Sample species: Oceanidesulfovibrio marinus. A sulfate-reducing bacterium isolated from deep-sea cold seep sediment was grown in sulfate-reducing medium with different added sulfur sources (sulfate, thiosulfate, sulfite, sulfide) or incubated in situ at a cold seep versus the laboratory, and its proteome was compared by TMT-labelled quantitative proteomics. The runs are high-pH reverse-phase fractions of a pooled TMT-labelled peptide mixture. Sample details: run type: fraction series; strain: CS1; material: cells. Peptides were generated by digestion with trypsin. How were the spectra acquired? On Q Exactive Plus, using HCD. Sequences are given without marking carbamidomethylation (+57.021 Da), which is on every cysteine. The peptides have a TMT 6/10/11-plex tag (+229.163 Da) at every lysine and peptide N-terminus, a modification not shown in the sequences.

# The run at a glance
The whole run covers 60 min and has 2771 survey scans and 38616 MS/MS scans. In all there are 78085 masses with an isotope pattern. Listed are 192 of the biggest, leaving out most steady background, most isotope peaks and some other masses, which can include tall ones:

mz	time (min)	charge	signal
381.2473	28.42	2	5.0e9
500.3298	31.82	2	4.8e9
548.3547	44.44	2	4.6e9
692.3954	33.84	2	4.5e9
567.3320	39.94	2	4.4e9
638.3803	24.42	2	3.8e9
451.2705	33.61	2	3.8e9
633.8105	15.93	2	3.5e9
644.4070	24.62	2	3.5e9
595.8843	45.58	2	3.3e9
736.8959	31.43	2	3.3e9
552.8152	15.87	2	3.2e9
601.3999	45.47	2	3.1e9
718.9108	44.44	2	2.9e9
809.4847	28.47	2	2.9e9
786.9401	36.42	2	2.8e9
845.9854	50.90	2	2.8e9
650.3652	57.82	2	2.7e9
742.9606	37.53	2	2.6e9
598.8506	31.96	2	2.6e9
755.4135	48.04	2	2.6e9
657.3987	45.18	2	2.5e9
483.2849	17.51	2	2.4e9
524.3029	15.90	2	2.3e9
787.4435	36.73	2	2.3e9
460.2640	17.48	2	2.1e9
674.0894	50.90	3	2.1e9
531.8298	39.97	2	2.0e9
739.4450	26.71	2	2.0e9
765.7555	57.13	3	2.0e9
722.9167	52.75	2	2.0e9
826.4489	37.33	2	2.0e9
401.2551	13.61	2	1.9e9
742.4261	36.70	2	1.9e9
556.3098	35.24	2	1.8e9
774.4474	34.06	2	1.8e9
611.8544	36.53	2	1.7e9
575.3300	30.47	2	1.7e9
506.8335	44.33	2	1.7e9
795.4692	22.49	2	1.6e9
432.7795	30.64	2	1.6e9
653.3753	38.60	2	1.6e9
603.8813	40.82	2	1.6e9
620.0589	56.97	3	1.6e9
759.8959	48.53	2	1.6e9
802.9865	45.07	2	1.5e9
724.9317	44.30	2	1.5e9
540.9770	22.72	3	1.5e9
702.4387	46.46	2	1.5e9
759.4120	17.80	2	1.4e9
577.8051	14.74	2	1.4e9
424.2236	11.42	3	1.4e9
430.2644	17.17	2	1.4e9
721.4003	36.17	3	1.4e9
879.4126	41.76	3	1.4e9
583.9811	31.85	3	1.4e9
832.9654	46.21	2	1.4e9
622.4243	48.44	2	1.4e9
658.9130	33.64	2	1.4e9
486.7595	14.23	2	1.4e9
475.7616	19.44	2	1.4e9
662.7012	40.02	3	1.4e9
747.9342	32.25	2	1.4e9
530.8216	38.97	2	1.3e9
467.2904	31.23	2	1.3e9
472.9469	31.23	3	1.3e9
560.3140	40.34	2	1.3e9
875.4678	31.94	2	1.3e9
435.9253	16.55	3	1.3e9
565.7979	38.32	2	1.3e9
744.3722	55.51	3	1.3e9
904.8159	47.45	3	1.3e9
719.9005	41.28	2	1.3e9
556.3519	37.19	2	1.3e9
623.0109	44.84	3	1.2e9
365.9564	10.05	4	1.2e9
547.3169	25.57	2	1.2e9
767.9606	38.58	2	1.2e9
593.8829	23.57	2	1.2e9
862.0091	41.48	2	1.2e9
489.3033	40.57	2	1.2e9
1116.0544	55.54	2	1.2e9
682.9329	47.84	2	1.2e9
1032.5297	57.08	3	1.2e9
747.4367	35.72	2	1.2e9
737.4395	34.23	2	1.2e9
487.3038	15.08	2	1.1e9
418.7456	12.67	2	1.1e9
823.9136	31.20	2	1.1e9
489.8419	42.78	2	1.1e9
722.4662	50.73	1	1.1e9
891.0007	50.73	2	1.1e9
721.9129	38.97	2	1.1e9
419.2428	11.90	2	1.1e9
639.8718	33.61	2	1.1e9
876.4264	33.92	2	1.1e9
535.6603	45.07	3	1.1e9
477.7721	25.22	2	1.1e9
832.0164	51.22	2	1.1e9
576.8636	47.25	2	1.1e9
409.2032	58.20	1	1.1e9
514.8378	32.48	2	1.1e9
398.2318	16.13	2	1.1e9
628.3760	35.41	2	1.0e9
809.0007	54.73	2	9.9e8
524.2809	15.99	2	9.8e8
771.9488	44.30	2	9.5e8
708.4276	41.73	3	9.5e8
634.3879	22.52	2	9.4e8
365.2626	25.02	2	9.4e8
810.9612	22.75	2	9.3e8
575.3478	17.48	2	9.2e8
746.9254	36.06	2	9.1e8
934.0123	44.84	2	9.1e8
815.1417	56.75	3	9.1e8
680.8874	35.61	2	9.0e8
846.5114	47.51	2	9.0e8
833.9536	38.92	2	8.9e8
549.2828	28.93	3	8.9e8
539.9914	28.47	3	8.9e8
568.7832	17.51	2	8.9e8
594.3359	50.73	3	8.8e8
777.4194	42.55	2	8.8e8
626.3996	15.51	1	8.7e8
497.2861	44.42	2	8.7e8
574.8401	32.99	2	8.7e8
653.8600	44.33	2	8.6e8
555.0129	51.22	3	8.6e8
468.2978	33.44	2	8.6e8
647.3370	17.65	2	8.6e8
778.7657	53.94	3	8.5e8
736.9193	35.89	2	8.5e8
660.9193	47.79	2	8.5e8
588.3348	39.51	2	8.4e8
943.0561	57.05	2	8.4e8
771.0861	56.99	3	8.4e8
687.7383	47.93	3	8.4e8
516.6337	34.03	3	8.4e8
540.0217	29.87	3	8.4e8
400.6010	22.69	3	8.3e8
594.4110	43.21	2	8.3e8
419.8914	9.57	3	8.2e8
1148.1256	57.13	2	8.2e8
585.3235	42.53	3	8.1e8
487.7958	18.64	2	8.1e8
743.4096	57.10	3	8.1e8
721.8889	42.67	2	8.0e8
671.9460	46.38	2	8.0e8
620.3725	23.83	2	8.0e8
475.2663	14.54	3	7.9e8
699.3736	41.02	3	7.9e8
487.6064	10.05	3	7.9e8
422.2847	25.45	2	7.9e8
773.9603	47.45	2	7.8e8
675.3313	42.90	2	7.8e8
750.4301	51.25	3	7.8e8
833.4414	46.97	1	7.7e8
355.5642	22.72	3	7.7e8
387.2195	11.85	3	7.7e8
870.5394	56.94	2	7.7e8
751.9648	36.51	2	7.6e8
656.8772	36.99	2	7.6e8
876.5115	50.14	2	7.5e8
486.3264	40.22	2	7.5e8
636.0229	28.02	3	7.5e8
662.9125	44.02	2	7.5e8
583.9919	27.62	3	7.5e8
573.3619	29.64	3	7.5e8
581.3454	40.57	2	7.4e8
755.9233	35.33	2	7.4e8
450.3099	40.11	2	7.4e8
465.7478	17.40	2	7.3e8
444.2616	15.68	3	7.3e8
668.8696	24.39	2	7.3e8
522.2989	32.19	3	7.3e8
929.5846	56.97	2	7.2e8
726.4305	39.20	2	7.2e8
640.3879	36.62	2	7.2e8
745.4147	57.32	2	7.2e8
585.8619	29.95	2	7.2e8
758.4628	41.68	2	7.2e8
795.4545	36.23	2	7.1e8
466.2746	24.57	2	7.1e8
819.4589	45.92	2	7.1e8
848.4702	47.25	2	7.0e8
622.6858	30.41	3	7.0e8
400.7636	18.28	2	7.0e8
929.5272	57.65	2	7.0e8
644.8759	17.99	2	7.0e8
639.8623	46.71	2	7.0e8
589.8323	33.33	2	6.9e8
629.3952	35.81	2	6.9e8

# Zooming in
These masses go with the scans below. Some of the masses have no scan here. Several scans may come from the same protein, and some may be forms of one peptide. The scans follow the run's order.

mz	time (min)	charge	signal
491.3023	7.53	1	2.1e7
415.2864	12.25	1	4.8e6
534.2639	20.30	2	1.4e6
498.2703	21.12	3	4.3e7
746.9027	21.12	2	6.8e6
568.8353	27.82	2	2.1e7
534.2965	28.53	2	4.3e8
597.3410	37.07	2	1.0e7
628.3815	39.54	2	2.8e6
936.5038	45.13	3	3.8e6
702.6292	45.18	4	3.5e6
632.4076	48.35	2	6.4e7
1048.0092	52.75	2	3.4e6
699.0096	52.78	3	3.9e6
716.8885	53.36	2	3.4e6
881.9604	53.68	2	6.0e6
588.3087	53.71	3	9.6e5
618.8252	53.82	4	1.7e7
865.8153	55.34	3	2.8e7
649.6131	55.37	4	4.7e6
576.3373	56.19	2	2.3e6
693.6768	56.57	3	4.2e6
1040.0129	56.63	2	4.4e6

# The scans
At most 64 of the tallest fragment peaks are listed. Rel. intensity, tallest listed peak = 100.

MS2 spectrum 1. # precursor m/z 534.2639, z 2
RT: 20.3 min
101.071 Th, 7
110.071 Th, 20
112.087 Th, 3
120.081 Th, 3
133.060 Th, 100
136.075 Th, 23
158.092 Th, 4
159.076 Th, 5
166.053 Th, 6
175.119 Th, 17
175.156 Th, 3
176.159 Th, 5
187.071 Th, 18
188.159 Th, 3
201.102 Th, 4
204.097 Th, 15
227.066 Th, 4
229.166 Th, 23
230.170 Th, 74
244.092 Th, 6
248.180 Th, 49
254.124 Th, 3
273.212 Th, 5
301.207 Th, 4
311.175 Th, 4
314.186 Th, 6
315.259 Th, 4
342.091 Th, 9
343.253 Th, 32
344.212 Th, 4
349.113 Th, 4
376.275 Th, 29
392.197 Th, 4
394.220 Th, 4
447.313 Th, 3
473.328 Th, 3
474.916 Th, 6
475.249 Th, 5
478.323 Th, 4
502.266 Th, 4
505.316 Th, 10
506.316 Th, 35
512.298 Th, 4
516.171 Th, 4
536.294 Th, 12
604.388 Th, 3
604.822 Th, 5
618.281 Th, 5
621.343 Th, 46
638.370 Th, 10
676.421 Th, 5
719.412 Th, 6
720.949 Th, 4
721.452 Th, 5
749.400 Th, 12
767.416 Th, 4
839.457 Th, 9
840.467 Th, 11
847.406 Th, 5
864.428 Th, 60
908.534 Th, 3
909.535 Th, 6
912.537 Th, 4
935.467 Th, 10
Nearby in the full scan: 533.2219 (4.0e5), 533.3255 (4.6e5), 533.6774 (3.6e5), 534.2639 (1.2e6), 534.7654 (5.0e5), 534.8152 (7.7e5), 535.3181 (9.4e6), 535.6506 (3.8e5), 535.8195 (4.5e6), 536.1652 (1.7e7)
Labelled peaks: y1 133.06, y2 204.10, b1 343.25, b2 506.32, b3 621.34, b4 749.40, b5 864.43, b6 935.47, y2-NH3 187.07, b5-NH3 847.41, a1 315.26, a2 478.32, internal-DQ 244.09, immonium Q 101.07, immonium Y 136.08, cleaved tag 230.17
Proposed peptide: LYDQDAN
Reliability: almost certain
Close rivals: none
Protein: Outer membrane homotrimeric porin (DQK91_00960, A0A6P1ZL49)

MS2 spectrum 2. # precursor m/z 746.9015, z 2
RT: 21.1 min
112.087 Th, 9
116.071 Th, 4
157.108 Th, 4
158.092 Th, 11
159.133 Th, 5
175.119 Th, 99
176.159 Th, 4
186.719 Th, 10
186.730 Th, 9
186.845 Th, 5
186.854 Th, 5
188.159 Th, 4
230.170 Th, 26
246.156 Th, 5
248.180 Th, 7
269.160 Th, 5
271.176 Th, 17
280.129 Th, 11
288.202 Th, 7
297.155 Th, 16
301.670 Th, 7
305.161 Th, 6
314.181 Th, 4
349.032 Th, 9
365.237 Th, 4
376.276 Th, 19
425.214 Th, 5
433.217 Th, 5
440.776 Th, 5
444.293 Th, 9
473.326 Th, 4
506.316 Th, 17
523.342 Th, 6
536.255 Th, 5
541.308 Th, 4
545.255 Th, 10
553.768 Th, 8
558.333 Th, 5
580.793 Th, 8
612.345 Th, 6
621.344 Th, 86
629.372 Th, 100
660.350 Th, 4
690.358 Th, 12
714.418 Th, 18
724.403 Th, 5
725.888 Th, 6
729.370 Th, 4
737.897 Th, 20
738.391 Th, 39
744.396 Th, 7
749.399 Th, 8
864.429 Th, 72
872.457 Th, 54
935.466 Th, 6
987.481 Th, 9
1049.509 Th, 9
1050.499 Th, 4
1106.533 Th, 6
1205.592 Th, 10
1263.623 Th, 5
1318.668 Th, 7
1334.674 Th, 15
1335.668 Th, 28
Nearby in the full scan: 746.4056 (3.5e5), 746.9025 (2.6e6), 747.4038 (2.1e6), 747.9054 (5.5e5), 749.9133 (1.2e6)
Compared with scan 1, the neutral mass is about 425.28 Da heavier. Shared peaks include that scan's b2, b3, b4, b5 and b6. Moved by the same mass: that scan's y1 to 558.33 (y5 here), y2 to 629.37 (y6 here).
Labelled peaks: y1 175.12, y2 288.20, y4 444.29, y5 558.33, y6 629.37, y7 744.40, y8 872.46, y9 987.48, b2 506.32, b3 621.34, b4 749.40, b5 864.43, b6 935.47, b7 1049.51, b8 1106.53, b9 1205.59, b10 1318.67, y1-H2O 157.11, y1-NH3 158.09, y2-NH3 271.18, y5-NH3 541.31, y6-NH3 612.35, parent-H2O(2+) 737.90, parent-NH3(2+) 738.39, immonium R-NH3 112.09, cleaved tag 230.17
Proposed peptide: LYDQDANGVLR
Reliability: almost certain
Close rivals: none
Protein: Outer membrane homotrimeric porin (DQK91_00960, A0A6P1ZL49)

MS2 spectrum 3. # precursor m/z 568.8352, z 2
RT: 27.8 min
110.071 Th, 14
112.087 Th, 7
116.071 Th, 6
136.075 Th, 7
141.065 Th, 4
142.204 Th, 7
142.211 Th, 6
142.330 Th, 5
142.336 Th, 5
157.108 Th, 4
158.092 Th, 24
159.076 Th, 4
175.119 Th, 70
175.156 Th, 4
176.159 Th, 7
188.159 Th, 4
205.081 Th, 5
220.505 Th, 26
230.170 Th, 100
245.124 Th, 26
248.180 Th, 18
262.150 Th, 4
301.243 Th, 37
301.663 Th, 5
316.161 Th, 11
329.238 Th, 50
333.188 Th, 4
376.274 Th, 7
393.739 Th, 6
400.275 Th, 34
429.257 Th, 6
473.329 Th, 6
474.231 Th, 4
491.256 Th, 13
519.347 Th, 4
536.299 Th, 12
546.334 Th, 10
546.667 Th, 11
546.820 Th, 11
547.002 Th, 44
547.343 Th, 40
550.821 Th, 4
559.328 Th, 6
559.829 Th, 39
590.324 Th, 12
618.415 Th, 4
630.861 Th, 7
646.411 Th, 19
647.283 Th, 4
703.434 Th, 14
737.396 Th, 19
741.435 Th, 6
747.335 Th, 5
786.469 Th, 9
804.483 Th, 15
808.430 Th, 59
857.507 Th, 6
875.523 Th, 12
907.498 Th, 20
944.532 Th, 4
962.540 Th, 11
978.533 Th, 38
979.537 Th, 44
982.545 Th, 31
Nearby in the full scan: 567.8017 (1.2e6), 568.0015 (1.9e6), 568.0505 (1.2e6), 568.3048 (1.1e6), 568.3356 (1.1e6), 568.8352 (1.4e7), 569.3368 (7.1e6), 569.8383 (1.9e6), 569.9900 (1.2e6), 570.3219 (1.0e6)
Labelled peaks: y1 175.12, y2 262.15, y3 333.19, y5 491.26, y6 590.32, y7 737.40, y8 808.43, b1 329.24, b2 400.28, b3 547.34, b4 646.41, b5 703.43, b6 804.48, b7 875.52, b8 962.54, y1-H2O 157.11, y1-NH3 158.09, y2-NH3 245.12, y3-NH3 316.16, y5-NH3 474.23, b6-H2O 786.47, b7-H2O 857.51, b8-H2O 944.53, a1 301.24, a3 519.35, a4 618.42, parent-H2O(2+) 559.83, internal-GT-H2O 141.07, internal-GT 159.08, immonium R-NH3 112.09, cleaved tag 230.17
Proposed peptide: VAFVGTASR
Reliability: almost certain
Close rivals: none
Protein: ABC transporter substrate-binding protein (E8L03_15205, A0ABX6NKN9)

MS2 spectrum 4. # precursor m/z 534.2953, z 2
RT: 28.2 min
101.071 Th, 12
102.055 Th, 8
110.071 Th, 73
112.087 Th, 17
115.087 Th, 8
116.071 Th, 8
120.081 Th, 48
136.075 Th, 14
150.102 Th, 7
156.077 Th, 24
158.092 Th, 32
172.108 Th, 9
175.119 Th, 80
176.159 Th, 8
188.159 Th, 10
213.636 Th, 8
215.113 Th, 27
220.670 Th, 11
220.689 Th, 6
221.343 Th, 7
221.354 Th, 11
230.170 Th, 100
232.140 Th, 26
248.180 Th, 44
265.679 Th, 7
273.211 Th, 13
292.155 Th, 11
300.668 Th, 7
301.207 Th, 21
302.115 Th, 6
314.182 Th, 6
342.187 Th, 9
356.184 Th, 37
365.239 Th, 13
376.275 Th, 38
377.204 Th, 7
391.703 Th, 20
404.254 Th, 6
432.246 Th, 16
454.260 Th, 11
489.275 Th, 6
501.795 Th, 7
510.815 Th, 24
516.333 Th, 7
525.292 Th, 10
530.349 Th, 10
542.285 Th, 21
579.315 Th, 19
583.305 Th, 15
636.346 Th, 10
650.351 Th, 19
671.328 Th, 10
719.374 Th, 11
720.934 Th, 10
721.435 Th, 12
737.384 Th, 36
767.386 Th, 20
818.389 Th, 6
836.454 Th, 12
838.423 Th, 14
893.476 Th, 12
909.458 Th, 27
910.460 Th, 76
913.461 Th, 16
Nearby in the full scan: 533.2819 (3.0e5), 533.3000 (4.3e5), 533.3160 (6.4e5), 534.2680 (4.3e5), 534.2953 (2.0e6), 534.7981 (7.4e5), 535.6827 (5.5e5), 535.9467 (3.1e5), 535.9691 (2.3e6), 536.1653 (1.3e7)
Labelled peaks: y1 175.12, y2 232.14, y5 489.28, y6 636.35, y7 767.39, b1 301.21, b2 432.25, b3 579.32, b4 650.35, b5 737.38, b6 836.45, b7 893.48, y1-NH3 158.09, y2-NH3 215.11, y3-NH3 314.18, b5-H2O 719.37, a1 273.21, a2 404.25, parent-H2O(2+) 525.29, immonium R-NH3 112.09, immonium F 120.08, cleaved tag 230.17
Proposed peptide: AMFASVGR
Reliability: almost certain
Close rivals: none
Protein: Outer membrane homotrimeric porin (DQK91_00960, A0A6P1ZL49)

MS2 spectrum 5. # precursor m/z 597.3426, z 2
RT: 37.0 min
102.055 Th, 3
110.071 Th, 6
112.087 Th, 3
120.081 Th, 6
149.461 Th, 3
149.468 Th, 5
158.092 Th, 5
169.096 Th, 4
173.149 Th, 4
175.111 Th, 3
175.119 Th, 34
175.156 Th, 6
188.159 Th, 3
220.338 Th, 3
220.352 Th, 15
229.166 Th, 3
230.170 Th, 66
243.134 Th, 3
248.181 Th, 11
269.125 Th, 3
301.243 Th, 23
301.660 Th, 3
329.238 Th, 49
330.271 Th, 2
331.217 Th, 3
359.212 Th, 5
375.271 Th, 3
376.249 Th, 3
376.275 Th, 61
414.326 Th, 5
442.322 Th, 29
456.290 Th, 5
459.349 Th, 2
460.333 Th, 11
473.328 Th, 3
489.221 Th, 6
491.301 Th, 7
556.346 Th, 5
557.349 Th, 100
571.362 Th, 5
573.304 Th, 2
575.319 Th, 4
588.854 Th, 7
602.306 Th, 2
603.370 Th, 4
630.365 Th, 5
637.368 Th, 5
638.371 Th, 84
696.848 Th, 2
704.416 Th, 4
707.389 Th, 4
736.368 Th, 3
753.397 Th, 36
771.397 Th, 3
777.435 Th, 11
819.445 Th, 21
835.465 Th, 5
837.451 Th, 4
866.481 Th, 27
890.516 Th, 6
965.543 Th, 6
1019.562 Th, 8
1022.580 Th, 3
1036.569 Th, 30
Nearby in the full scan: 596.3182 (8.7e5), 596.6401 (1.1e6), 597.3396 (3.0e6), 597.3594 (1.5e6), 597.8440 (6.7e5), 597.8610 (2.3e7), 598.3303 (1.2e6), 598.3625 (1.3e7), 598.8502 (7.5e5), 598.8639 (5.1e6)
Labelled peaks: y1 175.12, y7 835.47, b1 359.21, b4 630.37, b5 777.44, b6 890.52, b7 1019.56, y1-NH3 158.09, a1 331.22, immonium E 102.06, immonium R-NH3 112.09, immonium F 120.08, cleaved tag 230.17
Proposed peptide: ETLGFLER
Reliability: highly likely
Close rivals: none
Protein: histidine kinase (DQK91_19345, A0A6P1ZAZ2)

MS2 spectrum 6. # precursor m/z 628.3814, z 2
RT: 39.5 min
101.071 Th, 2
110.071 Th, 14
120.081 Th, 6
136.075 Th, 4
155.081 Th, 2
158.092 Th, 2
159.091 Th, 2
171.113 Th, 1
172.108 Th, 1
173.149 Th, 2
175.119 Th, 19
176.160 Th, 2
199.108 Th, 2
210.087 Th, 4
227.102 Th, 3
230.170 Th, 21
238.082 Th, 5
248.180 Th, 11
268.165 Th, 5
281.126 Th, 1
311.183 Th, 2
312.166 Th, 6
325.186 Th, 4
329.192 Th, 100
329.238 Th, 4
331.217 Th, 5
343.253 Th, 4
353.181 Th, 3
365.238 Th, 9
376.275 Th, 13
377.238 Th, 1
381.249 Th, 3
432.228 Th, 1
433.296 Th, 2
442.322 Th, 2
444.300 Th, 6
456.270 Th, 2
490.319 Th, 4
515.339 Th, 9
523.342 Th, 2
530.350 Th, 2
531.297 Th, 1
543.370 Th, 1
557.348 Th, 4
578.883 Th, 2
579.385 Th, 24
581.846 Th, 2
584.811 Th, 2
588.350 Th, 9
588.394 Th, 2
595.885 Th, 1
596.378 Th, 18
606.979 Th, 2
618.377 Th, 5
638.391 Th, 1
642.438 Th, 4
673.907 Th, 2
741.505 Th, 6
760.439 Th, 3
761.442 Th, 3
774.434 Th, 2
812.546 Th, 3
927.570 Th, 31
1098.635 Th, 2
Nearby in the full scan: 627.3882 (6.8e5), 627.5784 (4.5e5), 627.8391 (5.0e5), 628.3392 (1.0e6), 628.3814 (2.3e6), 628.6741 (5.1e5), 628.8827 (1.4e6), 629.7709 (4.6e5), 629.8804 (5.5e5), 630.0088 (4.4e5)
Labelled peaks: y1 175.12, y3 329.19, b1 331.22, b2 444.30, b3 515.34, b5 741.51, b6 812.55, b7 927.57, y1-NH3 158.09, y3-H2O 311.18, y3-NH3 312.17, internal-PG 155.08, cleaved tag 230.17
Proposed peptide: TIALLADPGR
Reliability: highly likely
Close rivals: none
Protein: UPF0280 family protein (E8L03_00010, A0ABX6NKJ2)

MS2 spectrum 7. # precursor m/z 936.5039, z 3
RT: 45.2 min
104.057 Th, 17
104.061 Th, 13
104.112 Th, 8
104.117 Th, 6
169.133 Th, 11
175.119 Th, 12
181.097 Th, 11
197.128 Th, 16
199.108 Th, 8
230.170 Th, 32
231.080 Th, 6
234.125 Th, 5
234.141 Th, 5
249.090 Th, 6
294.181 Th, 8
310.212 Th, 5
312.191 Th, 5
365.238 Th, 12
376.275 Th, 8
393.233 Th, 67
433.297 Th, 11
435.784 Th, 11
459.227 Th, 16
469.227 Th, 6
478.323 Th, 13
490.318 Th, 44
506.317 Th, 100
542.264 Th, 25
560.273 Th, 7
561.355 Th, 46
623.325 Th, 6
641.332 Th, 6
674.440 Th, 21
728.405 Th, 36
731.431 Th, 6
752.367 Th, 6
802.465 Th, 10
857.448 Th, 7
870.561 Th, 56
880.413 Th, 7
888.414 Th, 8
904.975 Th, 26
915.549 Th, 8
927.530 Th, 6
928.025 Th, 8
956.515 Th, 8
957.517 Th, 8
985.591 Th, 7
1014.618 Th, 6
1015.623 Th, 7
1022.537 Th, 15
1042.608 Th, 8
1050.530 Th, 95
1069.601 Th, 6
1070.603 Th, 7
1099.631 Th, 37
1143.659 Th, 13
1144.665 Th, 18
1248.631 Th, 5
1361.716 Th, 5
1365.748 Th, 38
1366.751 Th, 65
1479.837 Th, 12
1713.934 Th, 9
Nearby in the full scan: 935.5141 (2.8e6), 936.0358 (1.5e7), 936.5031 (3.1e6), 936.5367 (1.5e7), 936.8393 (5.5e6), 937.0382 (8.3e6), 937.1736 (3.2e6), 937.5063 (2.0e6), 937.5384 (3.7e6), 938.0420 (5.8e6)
Labelled peaks: y1 376.28, y2 433.30, y3 490.32, y4 561.36, y5 674.44, y7 870.56, y7(2+) 435.78, y8 985.59, y9 1042.61, y10 1099.63, b1 393.23, b3 623.33, b4 752.37, b7 1050.53, b9 1248.63, b10 1361.72, a1 365.24, a7 1022.54, internal-PV-CO 169.13, internal-PT-H2O 181.10, internal-PV 197.13, internal-PT 199.11, internal-M(ox)T-H2O 231.08, internal-M(ox)T 249.09, internal-IPT-H2O 294.18, internal-PVI 310.21, internal-IPT 312.19, internal-PTIM(ox) 459.23, internal-PTIM(ox)T 560.27, cleaved tag 230.17
Proposed peptide: YTEEQGIPTIM(ox)TVGGDPVIAGGK
Reliability: almost certain
Close rivals: none
Protein: ABC transporter substrate-binding protein (E8L03_15205, A0ABX6NKN9)
Further peaks fit a co-eluting peptide: YLPQAIVEPGNLTAR, charge 2, m/z 936.04; its peaks: y1 175.12, b2 506.32, y7 728.41, b4 731.43, b5 802.47, y8 857.45, b6 915.55, y9 956.52, b7 1014.62, y10 1069.60, b8 1143.66, y13 1365.75

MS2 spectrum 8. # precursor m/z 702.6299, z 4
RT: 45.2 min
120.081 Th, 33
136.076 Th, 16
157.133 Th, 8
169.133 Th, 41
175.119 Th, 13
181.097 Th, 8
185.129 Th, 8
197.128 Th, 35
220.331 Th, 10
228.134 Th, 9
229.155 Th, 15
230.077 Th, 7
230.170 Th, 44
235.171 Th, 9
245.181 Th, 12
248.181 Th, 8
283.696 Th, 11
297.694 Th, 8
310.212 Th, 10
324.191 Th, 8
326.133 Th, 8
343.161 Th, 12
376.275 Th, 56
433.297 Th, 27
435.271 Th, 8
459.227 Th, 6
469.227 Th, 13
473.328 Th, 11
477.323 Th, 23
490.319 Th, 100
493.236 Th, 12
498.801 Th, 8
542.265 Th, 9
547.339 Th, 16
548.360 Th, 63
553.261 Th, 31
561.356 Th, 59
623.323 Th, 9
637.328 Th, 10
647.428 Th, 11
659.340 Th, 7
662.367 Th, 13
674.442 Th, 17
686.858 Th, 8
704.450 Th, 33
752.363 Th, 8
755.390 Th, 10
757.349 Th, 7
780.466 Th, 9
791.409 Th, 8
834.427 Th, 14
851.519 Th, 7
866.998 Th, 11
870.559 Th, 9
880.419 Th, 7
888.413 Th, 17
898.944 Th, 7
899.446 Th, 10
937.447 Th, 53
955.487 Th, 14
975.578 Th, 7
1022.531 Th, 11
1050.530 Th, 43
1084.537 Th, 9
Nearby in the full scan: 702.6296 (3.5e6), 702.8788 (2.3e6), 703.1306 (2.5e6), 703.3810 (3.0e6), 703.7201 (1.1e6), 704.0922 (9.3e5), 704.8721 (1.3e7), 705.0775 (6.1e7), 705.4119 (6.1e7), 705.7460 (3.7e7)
The same neutral mass as scan 7, in a different charge state and at about the same time. The peaks in common include scan 7's b4, b7, y1, y2, y3, y4, y5 and y7.
Labelled peaks: y1 376.28, y2 433.30, y3 490.32, y4 561.36, y5 674.44, y7 870.56, b3 623.32, b4 752.36, b5 880.42, b6 937.45, b7 1050.53, a7 1022.53, internal-GGD 230.08, internal-PVI 310.21, internal-PTIM(ox) 459.23, internal-PTIM(ox)TV 659.34, immonium Y 136.08, cleaved tag 230.17
Proposed peptide: YTEEQGIPTIM(ox)TVGGDPVIAGGK
Reliability: almost certain
Close rivals: none
Protein: ABC transporter substrate-binding protein (E8L03_15205, A0ABX6NKN9)

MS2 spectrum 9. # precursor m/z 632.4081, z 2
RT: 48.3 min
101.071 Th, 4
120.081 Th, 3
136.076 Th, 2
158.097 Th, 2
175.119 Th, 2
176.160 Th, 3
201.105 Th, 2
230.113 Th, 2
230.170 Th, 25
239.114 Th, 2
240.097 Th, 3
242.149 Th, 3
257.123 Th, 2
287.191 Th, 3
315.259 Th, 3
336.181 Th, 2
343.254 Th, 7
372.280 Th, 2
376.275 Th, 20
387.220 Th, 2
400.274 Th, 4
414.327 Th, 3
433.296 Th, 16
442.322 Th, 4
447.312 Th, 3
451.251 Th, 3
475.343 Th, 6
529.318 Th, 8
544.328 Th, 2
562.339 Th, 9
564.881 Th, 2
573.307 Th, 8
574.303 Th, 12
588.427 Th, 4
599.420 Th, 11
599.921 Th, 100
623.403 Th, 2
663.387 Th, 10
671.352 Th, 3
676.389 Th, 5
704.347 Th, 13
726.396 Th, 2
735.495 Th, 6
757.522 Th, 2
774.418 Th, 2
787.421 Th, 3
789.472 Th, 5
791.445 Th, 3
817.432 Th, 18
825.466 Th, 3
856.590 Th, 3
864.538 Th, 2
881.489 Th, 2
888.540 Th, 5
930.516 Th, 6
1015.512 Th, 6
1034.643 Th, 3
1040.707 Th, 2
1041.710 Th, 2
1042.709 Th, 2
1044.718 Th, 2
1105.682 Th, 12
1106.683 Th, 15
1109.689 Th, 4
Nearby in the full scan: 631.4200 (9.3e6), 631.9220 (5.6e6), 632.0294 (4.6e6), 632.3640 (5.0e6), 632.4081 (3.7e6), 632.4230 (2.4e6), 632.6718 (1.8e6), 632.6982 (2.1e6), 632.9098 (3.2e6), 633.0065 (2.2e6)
Labelled peaks: y1 376.28, y2 475.34, y3 588.43, y4 735.50, y5 864.54, b1 287.19, b2 400.27, b3 529.32, b4 676.39, b5 789.47, b6 888.54, a2 372.28, parent-H2O(2+) 623.40, immonium F 120.08, cleaved tag 230.17
Proposed peptide: GLEFLVK
Reliability: almost certain
Close rivals: none
Protein: Outer membrane homotrimeric porin (DQK91_00960, A0A6P1ZL49)

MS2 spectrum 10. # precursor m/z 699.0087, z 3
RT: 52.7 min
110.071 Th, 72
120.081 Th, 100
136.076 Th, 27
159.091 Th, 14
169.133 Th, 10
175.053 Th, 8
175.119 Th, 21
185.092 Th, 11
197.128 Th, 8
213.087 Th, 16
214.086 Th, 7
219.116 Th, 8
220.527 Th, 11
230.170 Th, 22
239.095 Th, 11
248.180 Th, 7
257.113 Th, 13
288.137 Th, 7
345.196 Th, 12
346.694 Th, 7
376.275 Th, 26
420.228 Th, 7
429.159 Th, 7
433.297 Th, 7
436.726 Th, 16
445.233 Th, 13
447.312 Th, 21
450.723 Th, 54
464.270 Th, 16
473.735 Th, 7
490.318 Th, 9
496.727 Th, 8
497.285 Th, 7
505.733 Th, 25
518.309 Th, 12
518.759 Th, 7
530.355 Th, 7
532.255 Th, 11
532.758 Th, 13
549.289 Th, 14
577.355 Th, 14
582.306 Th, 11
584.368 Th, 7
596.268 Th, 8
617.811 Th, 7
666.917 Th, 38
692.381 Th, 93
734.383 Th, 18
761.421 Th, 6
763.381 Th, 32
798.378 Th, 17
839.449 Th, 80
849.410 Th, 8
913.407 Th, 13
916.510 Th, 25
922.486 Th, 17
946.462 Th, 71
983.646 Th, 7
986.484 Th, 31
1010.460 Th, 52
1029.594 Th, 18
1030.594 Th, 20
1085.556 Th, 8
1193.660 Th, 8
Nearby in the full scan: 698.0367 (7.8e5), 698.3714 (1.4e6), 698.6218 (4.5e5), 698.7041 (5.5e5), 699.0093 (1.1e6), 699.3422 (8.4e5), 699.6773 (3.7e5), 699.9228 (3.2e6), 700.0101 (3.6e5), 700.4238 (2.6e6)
Labelled peaks: y1 175.12, y4 582.31, y6 798.38, y7 913.41, y8 1010.46, y8(2+) 505.73, b2 464.27, b3 577.36, b4 692.38, b5 839.45, b6 986.48, b7 1085.56, y4-CH4SO 518.31, y6-CH4SO 734.38, y7-CH4SO 849.41, y8-CH4SO 946.46, y8-CH4SO(2+) 473.74, y8-H2O(2+) 496.73, b6-CH4SO 922.49, internal-VP-CO 169.13, internal-PD-CO 185.09, internal-VP 197.13, internal-PD 213.09, internal-PDTD 429.16, immonium F 120.08, immonium Y 136.08, cleaved tag 230.17
Proposed peptide: AYIDFM(ox)VPDTDLM(ox)FR
Reliability: almost certain
Close rivals: none
Protein: Outer membrane homotrimeric porin (DQK91_00960, A0A6P1ZL49)

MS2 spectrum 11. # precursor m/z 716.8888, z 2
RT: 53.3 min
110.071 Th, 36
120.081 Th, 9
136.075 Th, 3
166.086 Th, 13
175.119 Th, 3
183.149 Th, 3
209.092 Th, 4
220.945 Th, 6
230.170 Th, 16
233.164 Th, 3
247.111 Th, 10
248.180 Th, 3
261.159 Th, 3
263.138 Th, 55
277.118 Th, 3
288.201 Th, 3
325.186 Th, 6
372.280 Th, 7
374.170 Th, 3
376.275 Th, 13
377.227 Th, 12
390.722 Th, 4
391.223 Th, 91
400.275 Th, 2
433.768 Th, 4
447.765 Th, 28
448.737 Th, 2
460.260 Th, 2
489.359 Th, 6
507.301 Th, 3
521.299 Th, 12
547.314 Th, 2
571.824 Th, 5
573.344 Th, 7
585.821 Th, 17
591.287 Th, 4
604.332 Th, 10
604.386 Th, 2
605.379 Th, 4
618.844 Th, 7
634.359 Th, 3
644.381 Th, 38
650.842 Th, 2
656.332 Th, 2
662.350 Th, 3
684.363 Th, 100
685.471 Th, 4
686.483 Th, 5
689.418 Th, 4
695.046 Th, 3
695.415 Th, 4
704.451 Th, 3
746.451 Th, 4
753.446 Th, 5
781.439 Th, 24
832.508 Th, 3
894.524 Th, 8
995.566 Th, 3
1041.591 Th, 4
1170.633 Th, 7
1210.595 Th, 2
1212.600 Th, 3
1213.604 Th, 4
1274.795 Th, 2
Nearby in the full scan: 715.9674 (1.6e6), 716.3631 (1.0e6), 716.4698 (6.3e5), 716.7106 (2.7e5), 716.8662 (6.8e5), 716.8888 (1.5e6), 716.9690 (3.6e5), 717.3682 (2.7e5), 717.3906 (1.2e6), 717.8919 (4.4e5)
Labelled peaks: y1 166.09, y2 263.14, b2 460.26, b3 573.34, b4 644.38, b5 781.44, b5(2+) 391.22, b6 894.52, b6(2+) 447.77, b7 1041.59, b7(2+) 521.30, b8 1170.63, b8(2+) 585.82, y3-H2O 374.17, a5 753.45, internal-IF-CO 233.16, internal-IF 261.16, internal-FE 277.12, immonium H 110.07, immonium F 120.08, cleaved tag 230.17
Proposed peptide: ETLAHIFEPF
Reliability: almost certain
Close rivals: none
Protein: histidine kinase (DQK91_19345, A0A6P1ZAZ2)

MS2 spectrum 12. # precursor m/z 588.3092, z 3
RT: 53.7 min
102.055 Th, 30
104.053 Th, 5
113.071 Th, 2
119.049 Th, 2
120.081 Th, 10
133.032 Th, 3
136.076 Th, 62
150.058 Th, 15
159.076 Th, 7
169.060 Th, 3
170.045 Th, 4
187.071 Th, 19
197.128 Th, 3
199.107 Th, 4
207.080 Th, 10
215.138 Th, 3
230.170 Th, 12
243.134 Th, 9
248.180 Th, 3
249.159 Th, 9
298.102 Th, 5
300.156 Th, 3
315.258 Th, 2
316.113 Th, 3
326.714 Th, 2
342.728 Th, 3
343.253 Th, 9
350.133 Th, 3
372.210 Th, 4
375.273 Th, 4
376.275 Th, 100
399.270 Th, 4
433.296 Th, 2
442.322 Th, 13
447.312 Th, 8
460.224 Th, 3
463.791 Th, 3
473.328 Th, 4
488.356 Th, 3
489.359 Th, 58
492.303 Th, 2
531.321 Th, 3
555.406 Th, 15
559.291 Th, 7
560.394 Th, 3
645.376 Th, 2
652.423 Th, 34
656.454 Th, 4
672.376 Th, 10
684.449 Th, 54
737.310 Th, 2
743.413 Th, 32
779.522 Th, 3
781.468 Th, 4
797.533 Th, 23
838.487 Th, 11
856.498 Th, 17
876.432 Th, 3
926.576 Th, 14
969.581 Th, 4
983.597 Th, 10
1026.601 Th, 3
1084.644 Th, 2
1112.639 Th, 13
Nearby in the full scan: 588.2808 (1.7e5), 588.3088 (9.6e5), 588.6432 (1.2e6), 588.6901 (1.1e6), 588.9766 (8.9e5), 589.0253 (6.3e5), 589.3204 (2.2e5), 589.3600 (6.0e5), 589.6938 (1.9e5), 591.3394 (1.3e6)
Labelled peaks: y1 150.06, y2 207.08, y8 737.31, b2 460.22, b3 559.29, b4 672.38, b5 743.41, b6 856.50, b7 969.58, b8 1026.60, b6-H2O 838.49, immonium M 104.05, cleaved tag 230.17
Proposed peptide: DDVLAIIGPTSTGSGM
Reliability: almost certain
Close rivals: none
Protein: ABC transporter substrate-binding protein (E8L03_15205, A0ABX6NKN9)

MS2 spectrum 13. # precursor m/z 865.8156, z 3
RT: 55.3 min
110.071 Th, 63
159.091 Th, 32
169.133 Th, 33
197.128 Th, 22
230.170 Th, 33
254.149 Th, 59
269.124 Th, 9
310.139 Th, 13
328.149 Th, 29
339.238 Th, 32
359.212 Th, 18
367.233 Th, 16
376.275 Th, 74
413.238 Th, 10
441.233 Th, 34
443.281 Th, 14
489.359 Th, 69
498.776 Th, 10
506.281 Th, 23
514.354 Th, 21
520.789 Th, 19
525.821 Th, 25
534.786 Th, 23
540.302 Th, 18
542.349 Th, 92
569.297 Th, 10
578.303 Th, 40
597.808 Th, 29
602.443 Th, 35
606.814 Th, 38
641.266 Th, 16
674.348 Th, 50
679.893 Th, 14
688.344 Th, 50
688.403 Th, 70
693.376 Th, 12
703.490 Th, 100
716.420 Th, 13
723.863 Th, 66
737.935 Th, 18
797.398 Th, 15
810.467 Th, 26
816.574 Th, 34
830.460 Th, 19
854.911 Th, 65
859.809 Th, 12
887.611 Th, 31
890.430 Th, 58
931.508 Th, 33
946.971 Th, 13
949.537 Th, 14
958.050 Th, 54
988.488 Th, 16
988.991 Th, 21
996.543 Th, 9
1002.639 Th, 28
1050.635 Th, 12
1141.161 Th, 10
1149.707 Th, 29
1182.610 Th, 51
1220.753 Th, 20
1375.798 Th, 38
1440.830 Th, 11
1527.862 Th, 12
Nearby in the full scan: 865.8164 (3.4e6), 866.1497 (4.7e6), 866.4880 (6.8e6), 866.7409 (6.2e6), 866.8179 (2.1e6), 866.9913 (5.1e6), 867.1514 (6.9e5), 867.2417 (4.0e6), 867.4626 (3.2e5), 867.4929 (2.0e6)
Labelled peaks: y1 376.28, y2 489.36, y3 602.44, y4 703.49, y5 816.57, y6 887.61, y7 1002.64, y8 1149.71, y9 1220.75, y11 1440.83, y12 1527.86, b1 359.21, b2 506.28, b4 716.42, b5 830.46, b6 931.51, b7(2+) 534.79, b8(2+) 578.30, b9(2+) 606.81, b10(2+) 688.34, b11(2+) 723.86, b12(2+) 797.40, b13(2+) 854.91, b14(2+) 890.43, b15(2+) 946.97, b8-H2O(2+) 569.30, b9-H2O(2+) 597.81, b16-H2O(2+) 988.49, b16-NH3(2+) 988.99, parent-H2O(3+) 859.81, immonium H 110.07, cleaved tag 230.17
Proposed peptide: EFPLNTHSGYAFDAITLLK
Reliability: almost certain
Close rivals: none
Protein: ABC transporter substrate-binding protein (E8L03_15205, A0ABX6NKN9)

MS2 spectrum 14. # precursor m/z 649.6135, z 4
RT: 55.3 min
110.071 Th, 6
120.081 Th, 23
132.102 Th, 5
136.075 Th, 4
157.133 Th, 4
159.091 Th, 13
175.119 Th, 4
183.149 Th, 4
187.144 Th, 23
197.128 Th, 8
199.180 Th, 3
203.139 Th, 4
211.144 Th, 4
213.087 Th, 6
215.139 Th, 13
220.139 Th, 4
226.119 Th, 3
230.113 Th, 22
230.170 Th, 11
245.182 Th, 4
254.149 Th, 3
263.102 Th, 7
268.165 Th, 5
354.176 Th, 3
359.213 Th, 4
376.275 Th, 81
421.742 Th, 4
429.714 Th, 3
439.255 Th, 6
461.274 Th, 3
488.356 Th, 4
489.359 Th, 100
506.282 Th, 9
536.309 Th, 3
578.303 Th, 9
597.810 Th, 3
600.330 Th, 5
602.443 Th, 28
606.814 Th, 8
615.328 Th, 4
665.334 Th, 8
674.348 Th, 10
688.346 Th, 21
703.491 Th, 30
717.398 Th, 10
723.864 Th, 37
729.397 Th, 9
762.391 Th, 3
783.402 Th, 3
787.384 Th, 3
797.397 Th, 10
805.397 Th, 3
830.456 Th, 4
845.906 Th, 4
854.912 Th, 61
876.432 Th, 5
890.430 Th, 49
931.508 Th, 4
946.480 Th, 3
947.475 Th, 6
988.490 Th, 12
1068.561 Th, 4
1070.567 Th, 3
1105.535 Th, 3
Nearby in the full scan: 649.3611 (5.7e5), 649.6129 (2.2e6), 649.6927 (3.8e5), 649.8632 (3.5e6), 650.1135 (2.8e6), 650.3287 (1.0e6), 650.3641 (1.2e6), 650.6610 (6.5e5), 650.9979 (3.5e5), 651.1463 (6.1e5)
The same neutral mass as scan 13, in a different charge state and at about the same time. Recurring here: that scan's b11(2+), b12(2+), b13(2+), b14(2+), y1, y2, y3 and y4.
Labelled peaks: y1 376.28, y2 489.36, y2(2+) 245.18, y3 602.44, y4 703.49, b1 359.21, b2 506.28, b5 830.46, b6 931.51, b7 1068.56, b8(2+) 578.30, b9(2+) 606.81, b10(2+) 688.35, b11(2+) 723.86, b12(2+) 797.40, b13(2+) 854.91, b14(2+) 890.43, b9-H2O(2+) 597.81, b13-H2O(2+) 845.91, b16-H2O(2+) 988.49, internal-PL-CO 183.15, internal-IT-CO 187.14, internal-IT-H2O 197.13, internal-PL 211.14, internal-IT 215.14, internal-FD 263.10, immonium H 110.07, immonium F 120.08, immonium Y 136.08, cleaved tag 230.17
Proposed peptide: EFPLNTHSGYAFDAITLLK
Reliability: almost certain
Close rivals: none
Protein: ABC transporter substrate-binding protein (E8L03_15205, A0ABX6NKN9)

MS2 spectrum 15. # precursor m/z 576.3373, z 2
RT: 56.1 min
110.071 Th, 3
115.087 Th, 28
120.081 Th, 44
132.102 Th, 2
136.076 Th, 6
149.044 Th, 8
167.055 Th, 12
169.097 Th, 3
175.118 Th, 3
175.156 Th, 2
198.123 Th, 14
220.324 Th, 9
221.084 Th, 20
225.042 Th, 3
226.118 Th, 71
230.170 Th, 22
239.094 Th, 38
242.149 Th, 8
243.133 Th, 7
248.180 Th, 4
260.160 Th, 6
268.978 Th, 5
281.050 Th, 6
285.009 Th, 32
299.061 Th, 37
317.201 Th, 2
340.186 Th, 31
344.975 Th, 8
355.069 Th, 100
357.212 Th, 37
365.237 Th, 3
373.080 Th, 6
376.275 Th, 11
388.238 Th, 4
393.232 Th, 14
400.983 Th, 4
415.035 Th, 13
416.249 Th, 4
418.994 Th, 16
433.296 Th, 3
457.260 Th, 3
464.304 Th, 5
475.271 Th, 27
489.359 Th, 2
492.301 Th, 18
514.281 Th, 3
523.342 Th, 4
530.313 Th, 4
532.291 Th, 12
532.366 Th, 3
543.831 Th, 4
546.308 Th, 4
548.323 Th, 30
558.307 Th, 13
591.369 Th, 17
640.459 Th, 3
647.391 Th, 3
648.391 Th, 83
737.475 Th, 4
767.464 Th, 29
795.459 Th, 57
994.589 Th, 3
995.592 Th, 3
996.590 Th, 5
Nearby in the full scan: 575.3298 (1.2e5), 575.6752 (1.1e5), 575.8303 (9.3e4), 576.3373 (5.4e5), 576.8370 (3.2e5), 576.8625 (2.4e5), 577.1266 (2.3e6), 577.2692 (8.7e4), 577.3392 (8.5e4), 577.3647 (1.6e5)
Labelled peaks: y1 132.10, y2 260.16, y3 357.21, b1 393.23, b2 492.30, b3 591.37, b4 648.39, b5 795.46, y2-H2O 242.15, y2-NH3 243.13, y3-NH3 340.19, a1 365.24, a2 464.30, a5 767.46, immonium F 120.08, immonium Y 136.08, cleaved tag 230.17
Proposed peptide: YVVGFPQL
Reliability: almost certain
Close rivals: none
Protein: Outer membrane homotrimeric porin (DQK91_00960, A0A6P1ZL49)

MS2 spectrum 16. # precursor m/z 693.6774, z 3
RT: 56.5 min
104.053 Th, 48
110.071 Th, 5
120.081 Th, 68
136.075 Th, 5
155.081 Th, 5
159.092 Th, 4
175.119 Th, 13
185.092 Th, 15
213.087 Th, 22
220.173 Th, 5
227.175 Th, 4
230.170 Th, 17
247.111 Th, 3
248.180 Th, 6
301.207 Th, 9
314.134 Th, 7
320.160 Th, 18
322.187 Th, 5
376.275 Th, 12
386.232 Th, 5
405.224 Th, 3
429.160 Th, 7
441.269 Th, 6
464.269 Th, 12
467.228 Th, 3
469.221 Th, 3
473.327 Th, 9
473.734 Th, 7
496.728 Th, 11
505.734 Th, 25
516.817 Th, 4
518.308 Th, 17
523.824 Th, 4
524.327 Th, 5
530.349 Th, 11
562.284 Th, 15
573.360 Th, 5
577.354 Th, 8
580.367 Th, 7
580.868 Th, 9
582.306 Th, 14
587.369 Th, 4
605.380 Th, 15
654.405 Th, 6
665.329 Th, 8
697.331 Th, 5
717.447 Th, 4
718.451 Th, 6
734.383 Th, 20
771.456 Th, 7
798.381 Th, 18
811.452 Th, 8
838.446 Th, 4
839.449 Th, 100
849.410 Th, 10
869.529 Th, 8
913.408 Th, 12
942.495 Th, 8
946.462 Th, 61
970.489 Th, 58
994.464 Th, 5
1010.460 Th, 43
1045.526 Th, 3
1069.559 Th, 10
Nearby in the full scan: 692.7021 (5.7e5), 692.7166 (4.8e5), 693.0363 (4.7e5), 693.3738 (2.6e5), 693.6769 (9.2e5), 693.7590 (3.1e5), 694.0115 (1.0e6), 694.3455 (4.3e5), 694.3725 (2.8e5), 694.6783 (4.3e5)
Compared with scan 10, the neutral mass is about 15.99 Da lighter. Shared peaks include scan 10's b3, b5, y1, y4, y6, y7, y8 and y8(2+). Shifted by that mass: that scan's b6 to 970.49, b7 to 1069.56.
Labelled peaks: y1 175.12, y2 322.19, y3 469.22, y4 582.31, y5 697.33, y6 798.38, y7 913.41, y8 1010.46, y8(2+) 505.73, b1 301.21, b2 464.27, b3 577.35, b5 839.45, b6 970.49, b7 1069.56, y3-CH4SO 405.22, y4-CH4SO 518.31, y6-CH4SO 734.38, y7-CH4SO 849.41, y8-CH4SO 946.46, y8-CH4SO(2+) 473.73, y8-H2O(2+) 496.73, y9-CH4SO 1045.53, a5 811.45, a6 942.50, internal-PD-CO 185.09, internal-PD 213.09, internal-PDT 314.13, internal-PDTD 429.16, immonium M 104.05, immonium F 120.08, immonium Y 136.08, cleaved tag 230.17
Proposed peptide: AYIDFMVPDTDLM(ox)FR
Reliability: almost certain
Close rivals: none
Protein: Outer membrane homotrimeric porin (DQK91_00960, A0A6P1ZL49)

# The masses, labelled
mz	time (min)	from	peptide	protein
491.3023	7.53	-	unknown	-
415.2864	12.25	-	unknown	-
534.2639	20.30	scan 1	LYDQDAN	Outer membrane homotrimeric porin (A0A6P1ZL49)
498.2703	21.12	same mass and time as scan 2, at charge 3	LYDQDANGVLR	Outer membrane homotrimeric porin (A0A6P1ZL49)
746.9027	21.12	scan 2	LYDQDANGVLR	Outer membrane homotrimeric porin (A0A6P1ZL49)
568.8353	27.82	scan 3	VAFVGTASR	ABC transporter substrate-binding protein (A0ABX6NKN9)
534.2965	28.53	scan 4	AMFASVGR	Outer membrane homotrimeric porin (A0A6P1ZL49)
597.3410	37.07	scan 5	ETLGFLER	histidine kinase (A0A6P1ZAZ2)
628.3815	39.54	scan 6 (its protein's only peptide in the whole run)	TIALLADPGR	UPF0280 family protein (A0ABX6NKJ2) (rests on one peptide)
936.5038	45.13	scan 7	YTEEQGIPTIM(ox)TVGGDPVIAGGK	ABC transporter substrate-binding protein (A0ABX6NKN9)
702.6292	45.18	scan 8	YTEEQGIPTIM(ox)TVGGDPVIAGGK	ABC transporter substrate-binding protein (A0ABX6NKN9)
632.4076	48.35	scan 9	GLEFLVK	Outer membrane homotrimeric porin (A0A6P1ZL49)
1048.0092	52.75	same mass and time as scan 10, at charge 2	AYIDFM(ox)VPDTDLM(ox)FR	Outer membrane homotrimeric porin (A0A6P1ZL49)
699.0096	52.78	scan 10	AYIDFM(ox)VPDTDLM(ox)FR	Outer membrane homotrimeric porin (A0A6P1ZL49)
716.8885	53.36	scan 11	ETLAHIFEPF	histidine kinase (A0A6P1ZAZ2)
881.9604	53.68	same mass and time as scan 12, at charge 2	DDVLAIIGPTSTGSGM	ABC transporter substrate-binding protein (A0ABX6NKN9)
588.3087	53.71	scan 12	DDVLAIIGPTSTGSGM	ABC transporter substrate-binding protein (A0ABX6NKN9)
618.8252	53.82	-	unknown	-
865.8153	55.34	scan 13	EFPLNTHSGYAFDAITLLK	ABC transporter substrate-binding protein (A0ABX6NKN9)
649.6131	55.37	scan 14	EFPLNTHSGYAFDAITLLK	ABC transporter substrate-binding protein (A0ABX6NKN9)
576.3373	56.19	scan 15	YVVGFPQL	Outer membrane homotrimeric porin (A0A6P1ZL49)
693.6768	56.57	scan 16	AYIDFMVPDTDLM(ox)FR	Outer membrane homotrimeric porin (A0A6P1ZL49)
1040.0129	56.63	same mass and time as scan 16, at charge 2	AYIDFMVPDTDLM(ox)FR	Outer membrane homotrimeric porin (A0A6P1ZL49)

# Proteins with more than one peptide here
- Scans 1, 2, 4, 9, 10, 15 and 16: 6 peptides of Outer membrane homotrimeric porin (DQK91_00960, A0A6P1ZL49). These scans cover residues 114-128, 172-182, 211-218, 390-396 and 423-430 of its 534 residues.
- Scans 3, 7, 8, 12, 13 and 14: 4 peptides of ABC transporter substrate-binding protein (E8L03_15205, A0ABX6NKN9). These scans cover residues 40-48, 94-109, 114-136 and 311-329 of its 389 residues.
- Scans 5 and 11: 2 peptides of histidine kinase (DQK91_19345, A0A6P1ZAZ2). These scans cover residues 381-388 and 461-470 of its 539 residues.